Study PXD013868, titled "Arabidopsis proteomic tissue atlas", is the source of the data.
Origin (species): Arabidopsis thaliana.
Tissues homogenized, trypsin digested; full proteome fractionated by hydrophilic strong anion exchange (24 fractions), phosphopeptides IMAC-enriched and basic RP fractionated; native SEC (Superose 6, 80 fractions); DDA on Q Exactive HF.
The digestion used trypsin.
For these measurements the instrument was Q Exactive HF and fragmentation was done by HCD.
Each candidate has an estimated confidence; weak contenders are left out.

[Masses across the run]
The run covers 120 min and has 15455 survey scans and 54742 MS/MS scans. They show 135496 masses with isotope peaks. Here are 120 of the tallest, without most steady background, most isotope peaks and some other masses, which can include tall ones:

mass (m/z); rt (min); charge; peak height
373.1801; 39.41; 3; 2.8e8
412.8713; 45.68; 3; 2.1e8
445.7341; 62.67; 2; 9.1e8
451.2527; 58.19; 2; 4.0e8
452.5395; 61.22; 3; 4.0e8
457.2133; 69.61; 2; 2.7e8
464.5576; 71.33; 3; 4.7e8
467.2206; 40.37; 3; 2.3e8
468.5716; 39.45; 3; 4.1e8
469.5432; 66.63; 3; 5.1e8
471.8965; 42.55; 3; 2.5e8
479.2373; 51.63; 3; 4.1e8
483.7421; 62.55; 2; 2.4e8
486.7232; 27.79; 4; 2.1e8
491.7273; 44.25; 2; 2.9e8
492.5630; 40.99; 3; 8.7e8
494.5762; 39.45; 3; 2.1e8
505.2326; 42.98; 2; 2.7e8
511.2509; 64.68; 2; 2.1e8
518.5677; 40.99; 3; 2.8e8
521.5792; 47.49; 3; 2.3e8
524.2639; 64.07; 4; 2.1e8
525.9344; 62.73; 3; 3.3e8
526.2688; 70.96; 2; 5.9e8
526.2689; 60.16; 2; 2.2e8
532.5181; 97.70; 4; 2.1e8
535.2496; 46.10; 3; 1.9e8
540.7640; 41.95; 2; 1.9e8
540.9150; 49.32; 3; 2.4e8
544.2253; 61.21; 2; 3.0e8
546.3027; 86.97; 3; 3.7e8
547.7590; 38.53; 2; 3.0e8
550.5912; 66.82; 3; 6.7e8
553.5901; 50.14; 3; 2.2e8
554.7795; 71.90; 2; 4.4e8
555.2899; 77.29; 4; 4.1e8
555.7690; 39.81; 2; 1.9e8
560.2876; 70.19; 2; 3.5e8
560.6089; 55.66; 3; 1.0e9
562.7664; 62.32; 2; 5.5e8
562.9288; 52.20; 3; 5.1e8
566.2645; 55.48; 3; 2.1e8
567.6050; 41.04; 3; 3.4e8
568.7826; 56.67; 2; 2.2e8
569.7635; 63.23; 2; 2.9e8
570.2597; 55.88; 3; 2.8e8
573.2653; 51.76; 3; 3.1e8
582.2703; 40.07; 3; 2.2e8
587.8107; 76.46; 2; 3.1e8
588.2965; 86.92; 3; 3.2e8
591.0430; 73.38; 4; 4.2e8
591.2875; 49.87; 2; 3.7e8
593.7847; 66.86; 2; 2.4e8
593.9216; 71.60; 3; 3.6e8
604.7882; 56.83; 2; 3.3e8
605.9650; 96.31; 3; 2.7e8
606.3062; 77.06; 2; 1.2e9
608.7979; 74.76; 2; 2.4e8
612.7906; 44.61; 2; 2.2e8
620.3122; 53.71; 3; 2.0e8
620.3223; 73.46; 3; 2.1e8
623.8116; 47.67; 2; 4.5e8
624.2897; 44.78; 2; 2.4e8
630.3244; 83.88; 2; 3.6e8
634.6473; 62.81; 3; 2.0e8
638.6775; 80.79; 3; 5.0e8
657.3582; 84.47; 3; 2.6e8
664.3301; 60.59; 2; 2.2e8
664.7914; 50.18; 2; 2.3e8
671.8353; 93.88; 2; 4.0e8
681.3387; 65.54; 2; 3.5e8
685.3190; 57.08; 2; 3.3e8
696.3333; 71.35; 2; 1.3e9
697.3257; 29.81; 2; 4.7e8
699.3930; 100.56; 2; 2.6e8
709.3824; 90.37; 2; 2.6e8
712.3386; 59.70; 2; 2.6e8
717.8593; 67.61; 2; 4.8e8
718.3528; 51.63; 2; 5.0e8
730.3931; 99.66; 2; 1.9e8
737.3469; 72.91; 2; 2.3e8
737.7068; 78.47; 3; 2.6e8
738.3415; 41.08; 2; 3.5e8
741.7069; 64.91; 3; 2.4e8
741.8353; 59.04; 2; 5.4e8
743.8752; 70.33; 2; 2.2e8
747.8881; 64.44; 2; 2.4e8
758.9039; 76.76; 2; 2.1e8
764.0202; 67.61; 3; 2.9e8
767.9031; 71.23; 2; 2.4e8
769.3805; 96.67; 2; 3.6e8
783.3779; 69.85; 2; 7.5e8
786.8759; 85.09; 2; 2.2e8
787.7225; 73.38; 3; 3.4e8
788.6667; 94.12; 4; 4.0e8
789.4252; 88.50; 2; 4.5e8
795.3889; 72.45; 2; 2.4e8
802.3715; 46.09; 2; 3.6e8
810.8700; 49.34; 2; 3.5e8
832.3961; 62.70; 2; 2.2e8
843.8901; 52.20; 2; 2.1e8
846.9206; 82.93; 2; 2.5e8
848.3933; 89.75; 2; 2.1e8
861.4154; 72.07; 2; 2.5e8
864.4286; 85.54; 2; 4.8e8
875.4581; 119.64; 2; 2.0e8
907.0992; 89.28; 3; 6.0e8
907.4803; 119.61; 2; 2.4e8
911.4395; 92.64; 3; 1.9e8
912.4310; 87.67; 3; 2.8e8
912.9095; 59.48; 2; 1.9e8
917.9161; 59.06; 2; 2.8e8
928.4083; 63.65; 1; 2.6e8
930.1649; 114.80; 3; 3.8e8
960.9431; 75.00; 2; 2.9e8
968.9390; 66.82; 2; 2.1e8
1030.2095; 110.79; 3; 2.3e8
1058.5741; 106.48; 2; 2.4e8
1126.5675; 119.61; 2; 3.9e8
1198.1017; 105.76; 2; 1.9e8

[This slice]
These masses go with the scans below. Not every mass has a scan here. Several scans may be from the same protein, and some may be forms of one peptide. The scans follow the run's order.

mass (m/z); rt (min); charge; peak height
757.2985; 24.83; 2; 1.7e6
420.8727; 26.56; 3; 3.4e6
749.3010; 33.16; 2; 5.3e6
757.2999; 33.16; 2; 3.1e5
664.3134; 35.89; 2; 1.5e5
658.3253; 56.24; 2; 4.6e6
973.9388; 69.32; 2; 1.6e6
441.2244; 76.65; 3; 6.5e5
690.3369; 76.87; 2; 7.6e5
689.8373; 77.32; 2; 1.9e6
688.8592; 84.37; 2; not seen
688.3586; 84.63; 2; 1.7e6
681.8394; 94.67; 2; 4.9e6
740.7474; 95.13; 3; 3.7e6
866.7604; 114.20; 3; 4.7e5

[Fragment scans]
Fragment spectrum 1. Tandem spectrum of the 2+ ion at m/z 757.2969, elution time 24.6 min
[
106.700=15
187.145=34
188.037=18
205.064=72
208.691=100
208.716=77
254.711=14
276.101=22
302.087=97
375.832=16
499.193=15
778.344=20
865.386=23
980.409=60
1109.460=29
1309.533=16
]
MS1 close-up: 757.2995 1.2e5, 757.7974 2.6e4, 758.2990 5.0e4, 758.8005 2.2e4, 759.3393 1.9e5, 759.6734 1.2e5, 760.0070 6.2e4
Matches:
1. GM(ox)AEEDSSAEC(cam)GVR 90%
Peak annotations:
ion	m/z
b2	205.064
y9	980.409
y10	1109.460
y8	865.386
b3	276.101
y7	778.344
y12	1309.533

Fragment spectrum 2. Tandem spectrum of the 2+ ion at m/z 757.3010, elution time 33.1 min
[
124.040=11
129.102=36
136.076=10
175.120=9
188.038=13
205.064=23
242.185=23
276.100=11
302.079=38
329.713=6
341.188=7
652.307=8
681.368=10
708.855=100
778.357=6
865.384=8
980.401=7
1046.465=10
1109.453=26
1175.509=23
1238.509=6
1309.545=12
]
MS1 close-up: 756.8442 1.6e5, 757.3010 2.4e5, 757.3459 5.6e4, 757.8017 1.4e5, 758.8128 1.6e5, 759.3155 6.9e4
Same precursor as scan 1, but 9 min later. Shared peaks include scan 1's b2, b3, y7, y8, y9, y10 and y12.
Matches:
1. GM(ox)AEEDSSAEC(cam)GVR 99%
Peak annotations:
ion	m/z
y10	1109.453
b2	205.064
y12	1309.545
b3	276.100
y1	175.120
y8	865.384
y9	980.401
y11	1238.509
y7	778.357

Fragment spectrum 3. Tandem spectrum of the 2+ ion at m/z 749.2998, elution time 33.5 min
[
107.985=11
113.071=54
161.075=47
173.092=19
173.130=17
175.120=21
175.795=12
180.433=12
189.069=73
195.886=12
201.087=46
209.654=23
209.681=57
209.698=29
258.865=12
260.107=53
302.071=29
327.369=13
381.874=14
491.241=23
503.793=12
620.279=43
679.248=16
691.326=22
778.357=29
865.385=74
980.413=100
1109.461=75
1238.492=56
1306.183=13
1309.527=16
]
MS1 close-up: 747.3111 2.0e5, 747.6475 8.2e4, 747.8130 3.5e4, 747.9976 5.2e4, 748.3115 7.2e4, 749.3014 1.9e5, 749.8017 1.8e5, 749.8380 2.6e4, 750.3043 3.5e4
Against scan 1, the neutral mass is about 15.99 Da lighter. The peaks in common include scan 1's y7, y8, y9, y10 and y12. Shifted by that mass: that scan's b2 to 189.069, b3 to 260.107.
Matches:
1. GMAEEDSSAEC(cam)GVR 99%
Peak annotations:
ion	m/z
y9	980.413
y10	1109.461
y8	865.385
b2	189.069
y11	1238.492
b3	260.107
a2	161.075
AE internal	201.087
y5	620.279
y7	778.357
y4	491.241
y6	691.326
y1	175.120
AE-CO internal	173.092
y12	1309.527

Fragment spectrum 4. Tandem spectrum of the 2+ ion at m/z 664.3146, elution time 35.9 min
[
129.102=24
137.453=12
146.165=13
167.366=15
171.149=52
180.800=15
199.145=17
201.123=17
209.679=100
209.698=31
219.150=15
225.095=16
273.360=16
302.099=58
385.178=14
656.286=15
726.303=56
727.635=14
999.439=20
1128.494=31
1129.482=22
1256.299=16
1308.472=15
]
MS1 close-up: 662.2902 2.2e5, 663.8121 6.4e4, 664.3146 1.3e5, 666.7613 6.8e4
Matches:
1. VVEM(ox)GFDPTTSK with an M+1 precursor 60%
Peak annotations:
ion	m/z
a2	171.149
y10	1128.494
y1-H2O	129.102
y9	999.439
b2	199.145

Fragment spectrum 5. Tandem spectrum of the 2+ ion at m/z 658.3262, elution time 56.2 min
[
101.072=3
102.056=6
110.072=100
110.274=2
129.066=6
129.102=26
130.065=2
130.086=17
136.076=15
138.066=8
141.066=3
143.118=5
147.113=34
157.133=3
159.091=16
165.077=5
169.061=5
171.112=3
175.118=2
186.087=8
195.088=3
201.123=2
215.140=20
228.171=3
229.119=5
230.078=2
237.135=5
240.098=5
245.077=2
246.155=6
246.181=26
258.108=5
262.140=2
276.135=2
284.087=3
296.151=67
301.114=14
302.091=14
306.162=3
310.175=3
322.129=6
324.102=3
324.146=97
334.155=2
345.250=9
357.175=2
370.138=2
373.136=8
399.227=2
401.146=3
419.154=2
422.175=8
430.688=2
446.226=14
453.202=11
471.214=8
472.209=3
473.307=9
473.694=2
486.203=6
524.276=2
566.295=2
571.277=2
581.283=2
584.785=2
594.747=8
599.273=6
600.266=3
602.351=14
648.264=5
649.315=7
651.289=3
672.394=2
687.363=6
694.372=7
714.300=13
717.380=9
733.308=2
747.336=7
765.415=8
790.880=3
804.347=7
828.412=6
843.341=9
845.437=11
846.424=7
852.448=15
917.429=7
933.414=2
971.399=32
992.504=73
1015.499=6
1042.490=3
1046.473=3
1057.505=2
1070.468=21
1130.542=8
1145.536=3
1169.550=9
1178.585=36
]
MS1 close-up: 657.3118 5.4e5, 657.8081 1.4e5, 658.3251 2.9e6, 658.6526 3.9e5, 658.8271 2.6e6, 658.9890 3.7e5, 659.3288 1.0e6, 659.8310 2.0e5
Matches:
1. HWFQDEQVVK 99%
Peak annotations:
ion	m/z
H immonium	110.072
b2	324.146
y8	992.504
a2	296.151
y9	1178.585
y1	147.113
b7	971.399
y1-H2O	129.102
y2	246.181
b8	1070.468
y1-NH3	130.086
W immonium	159.091
y5	602.351
b5	714.300
y7	845.437
b3-H2O	453.202
b6	843.341
y6	717.380
y4	473.307
y3	345.250
b3	471.214
b6++	422.175
QDE internal	373.136
parent-H2O++	649.315
y7-NH3	828.412
b7++	486.203
b4	599.273
E immonium	102.056
EQ internal	258.108
EQ-H2O internal	240.098
WF-CO internal	306.162
y2-H2O	228.171
Q immonium	101.072
EQV internal	357.175
FQ internal	276.135
DE internal	245.077
y9-NH3++	581.283
WF internal	334.155
a4	571.277
Probably mixed in: ANDYSAAVDVYK (2+), giving b2 186.087, b3 301.114, y2 310.175, y6 694.372, y7 765.415, y8 852.448, y10 1130.542

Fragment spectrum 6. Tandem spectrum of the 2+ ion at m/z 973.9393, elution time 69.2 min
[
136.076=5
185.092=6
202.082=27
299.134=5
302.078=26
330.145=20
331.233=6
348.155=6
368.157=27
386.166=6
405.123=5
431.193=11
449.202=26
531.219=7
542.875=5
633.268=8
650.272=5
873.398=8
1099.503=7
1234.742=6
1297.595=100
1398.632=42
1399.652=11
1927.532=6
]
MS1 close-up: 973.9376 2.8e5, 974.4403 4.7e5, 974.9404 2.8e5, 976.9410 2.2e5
Matches:
1. SNPSYTPTSMEYEELAK 90%
Peak annotations:
ion	m/z
y11	1297.595
y12	1398.632
b4-H2O	368.157
b2	202.082
PSYT internal	449.202
PSY-H2O internal	330.145
y15++	873.398
y9	1099.503
b5-H2O	531.219
PSY internal	348.155
b4	386.166
PS internal	185.092
y3	331.233
b6	650.272
Y immonium	136.076
b3	299.134

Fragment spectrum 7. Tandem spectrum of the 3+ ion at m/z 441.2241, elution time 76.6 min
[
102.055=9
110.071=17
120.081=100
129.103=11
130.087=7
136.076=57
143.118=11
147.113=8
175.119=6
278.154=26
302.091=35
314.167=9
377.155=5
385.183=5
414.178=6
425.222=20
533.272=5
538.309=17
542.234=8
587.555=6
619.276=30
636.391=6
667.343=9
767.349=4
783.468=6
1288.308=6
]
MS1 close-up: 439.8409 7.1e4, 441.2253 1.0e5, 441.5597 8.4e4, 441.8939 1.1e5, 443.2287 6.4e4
Matches:
1. FEHQLELFMK 99%
Peak annotations:
ion	m/z
F immonium	120.081
y2	278.154
y3	425.222
y4	538.309
H immonium	110.071
y1-H2O	129.103
E immonium	102.055
y5	667.343
y1	147.113
b4	542.234
y1-NH3	130.087
b3	414.178

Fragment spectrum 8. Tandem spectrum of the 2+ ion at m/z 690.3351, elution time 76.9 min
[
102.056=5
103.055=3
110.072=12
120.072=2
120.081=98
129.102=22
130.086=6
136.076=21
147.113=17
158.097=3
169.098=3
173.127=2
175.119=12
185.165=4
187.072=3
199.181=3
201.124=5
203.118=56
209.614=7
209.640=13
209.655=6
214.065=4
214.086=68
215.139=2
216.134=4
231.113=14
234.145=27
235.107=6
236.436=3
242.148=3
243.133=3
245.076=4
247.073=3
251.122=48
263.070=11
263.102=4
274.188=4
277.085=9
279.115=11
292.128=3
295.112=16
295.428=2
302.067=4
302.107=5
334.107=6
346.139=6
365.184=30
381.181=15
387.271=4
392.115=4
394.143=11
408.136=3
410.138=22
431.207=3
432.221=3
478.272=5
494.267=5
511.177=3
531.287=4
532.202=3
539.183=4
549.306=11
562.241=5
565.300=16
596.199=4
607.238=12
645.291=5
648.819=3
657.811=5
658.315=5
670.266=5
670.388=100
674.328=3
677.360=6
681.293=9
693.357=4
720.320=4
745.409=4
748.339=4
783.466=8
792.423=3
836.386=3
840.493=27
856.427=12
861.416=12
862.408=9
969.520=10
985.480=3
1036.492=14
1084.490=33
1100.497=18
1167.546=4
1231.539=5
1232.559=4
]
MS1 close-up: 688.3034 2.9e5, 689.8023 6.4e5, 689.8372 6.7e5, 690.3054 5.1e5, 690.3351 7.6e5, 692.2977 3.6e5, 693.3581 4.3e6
Matches:
1. FDM(ox)EGLPADLVR with an M+1 precursor 99%
Peak annotations:
ion	m/z
y6	670.388
F immonium	120.081
y8	840.493
b3	410.138
y1	175.119
y7	783.466
b3-CH4SO	346.139
M(ox)EG internal	334.107
a2	235.107
E immonium	102.056
b6-CH4SO	645.291
y3	387.271
y2	274.188
b4	539.183
b2	263.102
DM(ox)E internal	392.115
b5	596.199
b5-CH4SO	532.202

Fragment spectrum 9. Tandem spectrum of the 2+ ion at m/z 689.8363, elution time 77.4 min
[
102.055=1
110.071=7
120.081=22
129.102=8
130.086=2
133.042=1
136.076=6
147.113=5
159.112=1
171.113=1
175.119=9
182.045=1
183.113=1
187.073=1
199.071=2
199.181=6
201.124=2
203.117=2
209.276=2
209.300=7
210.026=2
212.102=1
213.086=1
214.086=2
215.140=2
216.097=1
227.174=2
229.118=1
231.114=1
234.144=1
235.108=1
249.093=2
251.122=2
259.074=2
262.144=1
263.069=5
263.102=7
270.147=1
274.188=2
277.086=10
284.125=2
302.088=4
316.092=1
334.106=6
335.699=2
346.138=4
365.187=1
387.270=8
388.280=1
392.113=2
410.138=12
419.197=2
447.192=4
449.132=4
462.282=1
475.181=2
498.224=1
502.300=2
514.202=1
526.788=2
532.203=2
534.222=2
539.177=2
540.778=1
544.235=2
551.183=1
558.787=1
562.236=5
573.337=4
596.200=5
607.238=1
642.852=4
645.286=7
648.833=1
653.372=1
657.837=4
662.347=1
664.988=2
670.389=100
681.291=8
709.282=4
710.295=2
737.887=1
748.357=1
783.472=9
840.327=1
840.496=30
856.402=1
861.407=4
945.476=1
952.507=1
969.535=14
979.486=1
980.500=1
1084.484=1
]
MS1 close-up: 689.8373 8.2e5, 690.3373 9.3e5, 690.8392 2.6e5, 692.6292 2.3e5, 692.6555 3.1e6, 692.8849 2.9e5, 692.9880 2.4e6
Matches:
1. FDM(ox)EGLPADLVR 99%
Peak annotations:
ion	m/z
y6	670.389
y8	840.496
F immonium	120.081
y9	969.535
b3	410.138
M(ox)E internal	277.086
y7	783.472
y1	175.119
y3	387.270
a6	681.291
b2	263.102
b6-CH4SO	645.286
M(ox)EG internal	334.106
b5	596.200
DM(ox) internal	263.069
b3-CH4SO	346.138
DM(ox)EG internal	449.132
M(ox)EGL internal	447.192
parent-CH4SO++	657.837
b6	709.282
y5	573.337
M(ox)E-H2O internal	259.074
b5-CH4SO	532.203
DM(ox)E internal	392.113
y10-CH4SO++	526.788
y2	274.188
b4	539.177
PAD internal	284.125
DL-CO internal	201.124
M(ox)E-CO internal	249.093
y4	502.300
y6++	335.699
b4-CH4SO	475.181
y10++	558.787
E immonium	102.055
y6-NH3	653.372
y9-NH3	952.507
a2	235.108
GL internal	171.113
EG internal	187.073
DL internal	229.118

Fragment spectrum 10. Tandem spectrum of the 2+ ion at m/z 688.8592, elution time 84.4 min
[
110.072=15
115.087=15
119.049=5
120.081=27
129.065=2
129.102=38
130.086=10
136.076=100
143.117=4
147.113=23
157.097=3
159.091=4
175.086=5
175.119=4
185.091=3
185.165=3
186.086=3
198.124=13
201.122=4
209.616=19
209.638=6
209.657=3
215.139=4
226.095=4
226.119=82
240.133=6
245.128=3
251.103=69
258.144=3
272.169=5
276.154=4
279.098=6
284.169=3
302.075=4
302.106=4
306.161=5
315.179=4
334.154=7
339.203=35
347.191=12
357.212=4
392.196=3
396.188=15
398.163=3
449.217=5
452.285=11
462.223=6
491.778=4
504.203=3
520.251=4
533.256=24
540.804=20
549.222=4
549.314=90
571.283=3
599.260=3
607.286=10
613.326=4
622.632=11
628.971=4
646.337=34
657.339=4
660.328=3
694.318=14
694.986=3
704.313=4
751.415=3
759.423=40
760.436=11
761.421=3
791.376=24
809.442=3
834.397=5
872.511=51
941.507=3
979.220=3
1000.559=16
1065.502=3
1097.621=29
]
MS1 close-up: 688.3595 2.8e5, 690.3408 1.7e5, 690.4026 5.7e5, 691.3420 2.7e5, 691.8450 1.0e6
Matches:
1. DYPQLLIADAEK with an M+1 precursor 99%
Peak annotations:
ion	m/z
Y immonium	136.076
y10++	549.314
PQ internal	226.119
a2	251.103
y8	872.511
y7	759.423
y1-H2O	129.102
PQL internal	339.203
y6	646.337
y10	1097.621
y5	533.256
y1	147.113
y10-NH3++	540.804
y9	1000.559
PQ-CO internal	198.124
y3	347.191
PQLL internal	452.285
y1-NH3	130.086
y4	462.223
b2	279.098
y9-H2O++	491.778
y2	276.154
b4	504.203
y2-H2O	258.144

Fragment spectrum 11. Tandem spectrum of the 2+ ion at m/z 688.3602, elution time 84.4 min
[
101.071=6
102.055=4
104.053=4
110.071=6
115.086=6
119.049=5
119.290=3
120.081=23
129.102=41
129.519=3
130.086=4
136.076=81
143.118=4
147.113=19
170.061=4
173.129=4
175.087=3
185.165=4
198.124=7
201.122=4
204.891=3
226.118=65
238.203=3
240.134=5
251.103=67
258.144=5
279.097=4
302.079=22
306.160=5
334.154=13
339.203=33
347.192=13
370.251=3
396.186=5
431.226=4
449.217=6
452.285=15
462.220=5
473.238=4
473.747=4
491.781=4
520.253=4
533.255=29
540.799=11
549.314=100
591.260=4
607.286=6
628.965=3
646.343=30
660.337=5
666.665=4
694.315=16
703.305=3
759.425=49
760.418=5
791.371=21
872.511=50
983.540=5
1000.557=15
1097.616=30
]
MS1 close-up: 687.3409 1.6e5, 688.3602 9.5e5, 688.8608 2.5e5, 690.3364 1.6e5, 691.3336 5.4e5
Matches:
1. DYPQLLIADAEK 99%
Peak annotations:
ion	m/z
y10++	549.314
Y immonium	136.076
a2	251.103
PQ internal	226.118
y8	872.511
y7	759.425
y1-H2O	129.102
PQL internal	339.203
y10	1097.616
y6	646.343
y5	533.255
y1	147.113
y9	1000.557
PQLL internal	452.285
y3	347.192
y10-NH3++	540.799
PQ-CO internal	198.124
Q immonium	101.071
y2-H2O	258.144
y9-NH3	983.540
y4	462.220
b2	279.097
y9-H2O++	491.781
y1-NH3	130.086
E immonium	102.055

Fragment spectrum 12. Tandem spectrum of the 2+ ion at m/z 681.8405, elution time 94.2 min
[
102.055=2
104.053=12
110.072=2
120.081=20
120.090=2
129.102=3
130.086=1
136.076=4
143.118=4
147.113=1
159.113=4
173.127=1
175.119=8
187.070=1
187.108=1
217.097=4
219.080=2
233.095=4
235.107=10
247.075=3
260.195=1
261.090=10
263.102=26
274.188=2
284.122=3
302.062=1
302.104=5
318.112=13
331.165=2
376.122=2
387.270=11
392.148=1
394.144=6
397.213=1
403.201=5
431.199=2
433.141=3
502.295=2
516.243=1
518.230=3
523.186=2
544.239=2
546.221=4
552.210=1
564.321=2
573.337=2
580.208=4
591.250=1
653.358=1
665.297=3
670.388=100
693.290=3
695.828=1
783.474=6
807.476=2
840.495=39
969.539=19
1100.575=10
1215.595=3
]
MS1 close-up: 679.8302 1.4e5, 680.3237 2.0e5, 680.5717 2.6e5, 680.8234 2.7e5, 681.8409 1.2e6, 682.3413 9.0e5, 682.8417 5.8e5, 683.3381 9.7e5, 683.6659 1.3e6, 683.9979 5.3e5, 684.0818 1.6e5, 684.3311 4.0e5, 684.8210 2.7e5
Against scan 9, the neutral mass is about 15.99 Da lighter. Recurring here: scan 9's y2, y3, y4, y5, y6, y7, y8 and y9. Moved by the same mass: that scan's b3 to 394.144, b4 to 523.186, b5 to 580.208, b6 to 693.290.
Matches:
1. FDMEGLPADLVR 99%
Peak annotations:
ion	m/z
y6	670.388
y8	840.495
b2	263.102
F immonium	120.081
y9	969.539
MEG internal	318.112
M immonium	104.053
y3	387.270
a2	235.107
y10	1100.575
ME internal	261.090
y1	175.119
b3	394.144
y7	783.474
b5	580.208
ME-CO internal	233.095
y11	1215.595
DMEG internal	433.141
b6	693.290
DM internal	247.075
a6	665.297
PAD internal	284.122
y4	502.295
y2	274.188
b4	523.186
DM-CO internal	219.080
MEGL internal	431.199
y5	573.337
E immonium	102.055
EG internal	187.070
y6-NH3	653.358
a5	552.210

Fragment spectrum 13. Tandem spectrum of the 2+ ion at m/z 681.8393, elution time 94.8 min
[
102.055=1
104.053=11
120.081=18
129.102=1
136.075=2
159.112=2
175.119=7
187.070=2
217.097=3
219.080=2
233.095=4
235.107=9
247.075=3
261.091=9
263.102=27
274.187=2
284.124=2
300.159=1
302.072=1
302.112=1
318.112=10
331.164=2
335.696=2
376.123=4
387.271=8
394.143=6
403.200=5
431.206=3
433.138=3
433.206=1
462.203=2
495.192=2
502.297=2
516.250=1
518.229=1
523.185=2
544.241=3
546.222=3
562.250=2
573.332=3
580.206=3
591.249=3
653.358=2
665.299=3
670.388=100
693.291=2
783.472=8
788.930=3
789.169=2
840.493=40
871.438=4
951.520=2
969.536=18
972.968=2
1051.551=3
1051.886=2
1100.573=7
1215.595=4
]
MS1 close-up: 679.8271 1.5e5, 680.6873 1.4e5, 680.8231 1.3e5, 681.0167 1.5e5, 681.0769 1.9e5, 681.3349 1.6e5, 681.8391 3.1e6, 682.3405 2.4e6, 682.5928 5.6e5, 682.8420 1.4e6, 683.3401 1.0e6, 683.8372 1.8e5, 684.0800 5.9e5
Same precursor as scan 12. Shared peaks include scan 12's y4, y5, y6, y7, y8, y9, y10 and y11.
Matches:
1. FDMEGLPADLVR 99%
Peak annotations:
ion	m/z
y6	670.388
y8	840.493
b2	263.102
F immonium	120.081
y9	969.536
M immonium	104.053
MEG internal	318.112
a2	235.107
ME internal	261.091
y3	387.271
y7	783.472
y10	1100.573
y1	175.119
b3	394.143
y11	1215.595
ME-CO internal	233.095
a6	665.299
DMEG internal	433.138
b5	580.206
DM internal	247.075
y5	573.332
DM-CO internal	219.080
b4	523.185
b6	693.291
y4	502.297
y6++	335.696
y9-H2O	951.520
y6-NH3	653.358
a4	495.192
PAD internal	284.124
EG internal	187.070
y2	274.187
E immonium	102.055

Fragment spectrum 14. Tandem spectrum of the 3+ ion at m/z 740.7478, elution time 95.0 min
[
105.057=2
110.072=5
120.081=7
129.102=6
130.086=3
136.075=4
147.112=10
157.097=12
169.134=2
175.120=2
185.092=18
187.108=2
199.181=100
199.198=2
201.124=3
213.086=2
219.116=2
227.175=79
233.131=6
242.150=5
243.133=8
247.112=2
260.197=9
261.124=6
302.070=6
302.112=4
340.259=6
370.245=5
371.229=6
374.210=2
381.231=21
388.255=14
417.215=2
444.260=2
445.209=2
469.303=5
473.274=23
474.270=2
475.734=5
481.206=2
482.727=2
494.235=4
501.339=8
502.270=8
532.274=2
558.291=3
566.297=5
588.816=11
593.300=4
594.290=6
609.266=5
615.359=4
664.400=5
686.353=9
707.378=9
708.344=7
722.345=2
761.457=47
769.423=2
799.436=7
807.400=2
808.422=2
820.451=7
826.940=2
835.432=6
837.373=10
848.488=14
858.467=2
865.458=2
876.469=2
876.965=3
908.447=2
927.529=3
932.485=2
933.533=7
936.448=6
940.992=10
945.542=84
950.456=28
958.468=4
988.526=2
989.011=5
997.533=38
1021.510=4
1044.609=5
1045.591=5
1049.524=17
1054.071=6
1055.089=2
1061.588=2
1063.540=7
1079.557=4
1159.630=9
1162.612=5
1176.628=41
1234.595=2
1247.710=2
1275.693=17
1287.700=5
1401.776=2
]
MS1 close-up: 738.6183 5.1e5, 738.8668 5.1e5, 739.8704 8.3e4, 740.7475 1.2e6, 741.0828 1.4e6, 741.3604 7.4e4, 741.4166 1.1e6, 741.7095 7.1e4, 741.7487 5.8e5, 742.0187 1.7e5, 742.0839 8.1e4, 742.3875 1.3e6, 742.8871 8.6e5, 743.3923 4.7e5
Matches:
1. ILIEVDHLQDVPSPYIQIK 99%
Peak annotations:
ion	m/z
a2	199.181
y8	945.542
b2	227.175
y6	761.457
b10	1176.628
y17++	997.533
y8++	473.274
y6++	381.231
PS internal	185.092
b11	1275.693
y7	848.488
y3	388.255
PS-CO internal	157.097
b10++	588.816
y16++	940.992
y1	147.112
y2	260.197
PSPYIQ internal	686.353
y10	1159.630
y4	501.339
PYIQ internal	502.270
IE internal	243.133
b7	820.451
b8	933.533
PY-CO internal	233.131
PY internal	261.124
y1-H2O	129.102
b3	340.259
y18++	1054.071
y3-NH3	371.229
y9	1044.609
y3-H2O	370.245
LQ internal	242.150
y5	664.400
H immonium	110.072
y11	1287.700
y17-NH3++	989.011
b4	469.303
DHLQ internal	494.235
Y immonium	136.075
y15++ M+1	876.965
y1-NH3	130.086
y8-H2O	927.529
PSPYI internal	558.291
PSPY internal	445.209
y16-NH3++	932.485
y13++	769.423
y15++	876.469
PYI internal	374.210
y14++	826.940
b9	1061.588
y17-H2O++	988.526
EVDH internal	481.206

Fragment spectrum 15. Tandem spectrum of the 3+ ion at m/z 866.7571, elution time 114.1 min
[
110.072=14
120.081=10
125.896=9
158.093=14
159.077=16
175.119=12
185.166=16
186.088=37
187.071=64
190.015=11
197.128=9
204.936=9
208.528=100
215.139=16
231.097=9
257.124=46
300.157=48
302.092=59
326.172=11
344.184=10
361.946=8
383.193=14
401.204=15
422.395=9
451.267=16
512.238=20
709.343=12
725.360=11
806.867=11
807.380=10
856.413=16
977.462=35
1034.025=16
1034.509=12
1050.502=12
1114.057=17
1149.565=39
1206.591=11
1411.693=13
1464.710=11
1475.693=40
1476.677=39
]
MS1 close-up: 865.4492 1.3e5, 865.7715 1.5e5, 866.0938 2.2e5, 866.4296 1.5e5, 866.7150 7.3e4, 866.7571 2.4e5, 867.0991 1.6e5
Matches:
1. DALTEIIDIHPEM(ox)FVFSSTTGTR with an M+2 precursor 90%
Peak annotations:
ion	m/z
b2	187.071
b3	300.157
y13	1475.693
b13-H2O	1476.677
y17++	977.462
b5-H2O	512.238
a2	159.077
LT internal	215.139
y8	856.413
y18++	1034.025
b4	401.204
y1-NH3	158.093
b4-H2O	383.193
H immonium	110.072
y13-CH4SO	1411.693
y1	175.119
y7	709.343
y14++	806.867
F immonium	120.081
LT-H2O internal	197.128
TE internal	231.097

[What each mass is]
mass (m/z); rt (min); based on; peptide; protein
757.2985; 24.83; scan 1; GM(ox)AEEDSSAEC(cam)GVR; LOX6
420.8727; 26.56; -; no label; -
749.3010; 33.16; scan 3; GMAEEDSSAEC(cam)GVR; LOX6
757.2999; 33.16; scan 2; GM(ox)AEEDSSAEC(cam)GVR; LOX6
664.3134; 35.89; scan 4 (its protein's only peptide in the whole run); VVEM(ox)GFDPTTSK with an M+1 precursor (uncertain); Mitochondrial transcription termination factor family protein (A0A178WJ27), if the peptide is right (rests on one peptide)
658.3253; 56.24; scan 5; HWFQDEQVVK; LOX6
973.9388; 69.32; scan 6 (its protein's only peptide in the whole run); SNPSYTPTSMEYEELAK; At5g18390 (rests on one peptide)
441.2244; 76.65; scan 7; FEHQLELFMK; LOX6
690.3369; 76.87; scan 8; FDM(ox)EGLPADLVR with an M+1 precursor; LOX6
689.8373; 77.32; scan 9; FDM(ox)EGLPADLVR; LOX6
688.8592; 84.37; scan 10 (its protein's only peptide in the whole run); DYPQLLIADAEK with an M+1 precursor; Mitochondrial transcription termination factor family protein (A0A178WJ27) (rests on one peptide)
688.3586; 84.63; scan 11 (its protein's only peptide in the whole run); DYPQLLIADAEK; Mitochondrial transcription termination factor family protein (A0A178WJ27) (rests on one peptide)
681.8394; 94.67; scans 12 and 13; FDMEGLPADLVR; LOX6
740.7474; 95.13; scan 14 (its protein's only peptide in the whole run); ILIEVDHLQDVPSPYIQIK; AAA+ ATPase domain-containing protein (A0A5S9WWB4) (rests on one peptide)
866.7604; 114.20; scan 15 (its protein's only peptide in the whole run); DALTEIIDIHPEM(ox)FVFSSTTGTR with an M+2 precursor; Uncharacterized protein At4g38980 (Q9SVJ5) (rests on one peptide)

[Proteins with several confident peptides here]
- Scans 1, 2, 3, 5, 7, 8, 9, 12 and 13: 4 peptides of Lipoxygenase 6, chloroplastic (LOX6, Q9CAG3). These scans cover residues 100-109, 653-664, 666-679 and 850-859 of its 917 residues.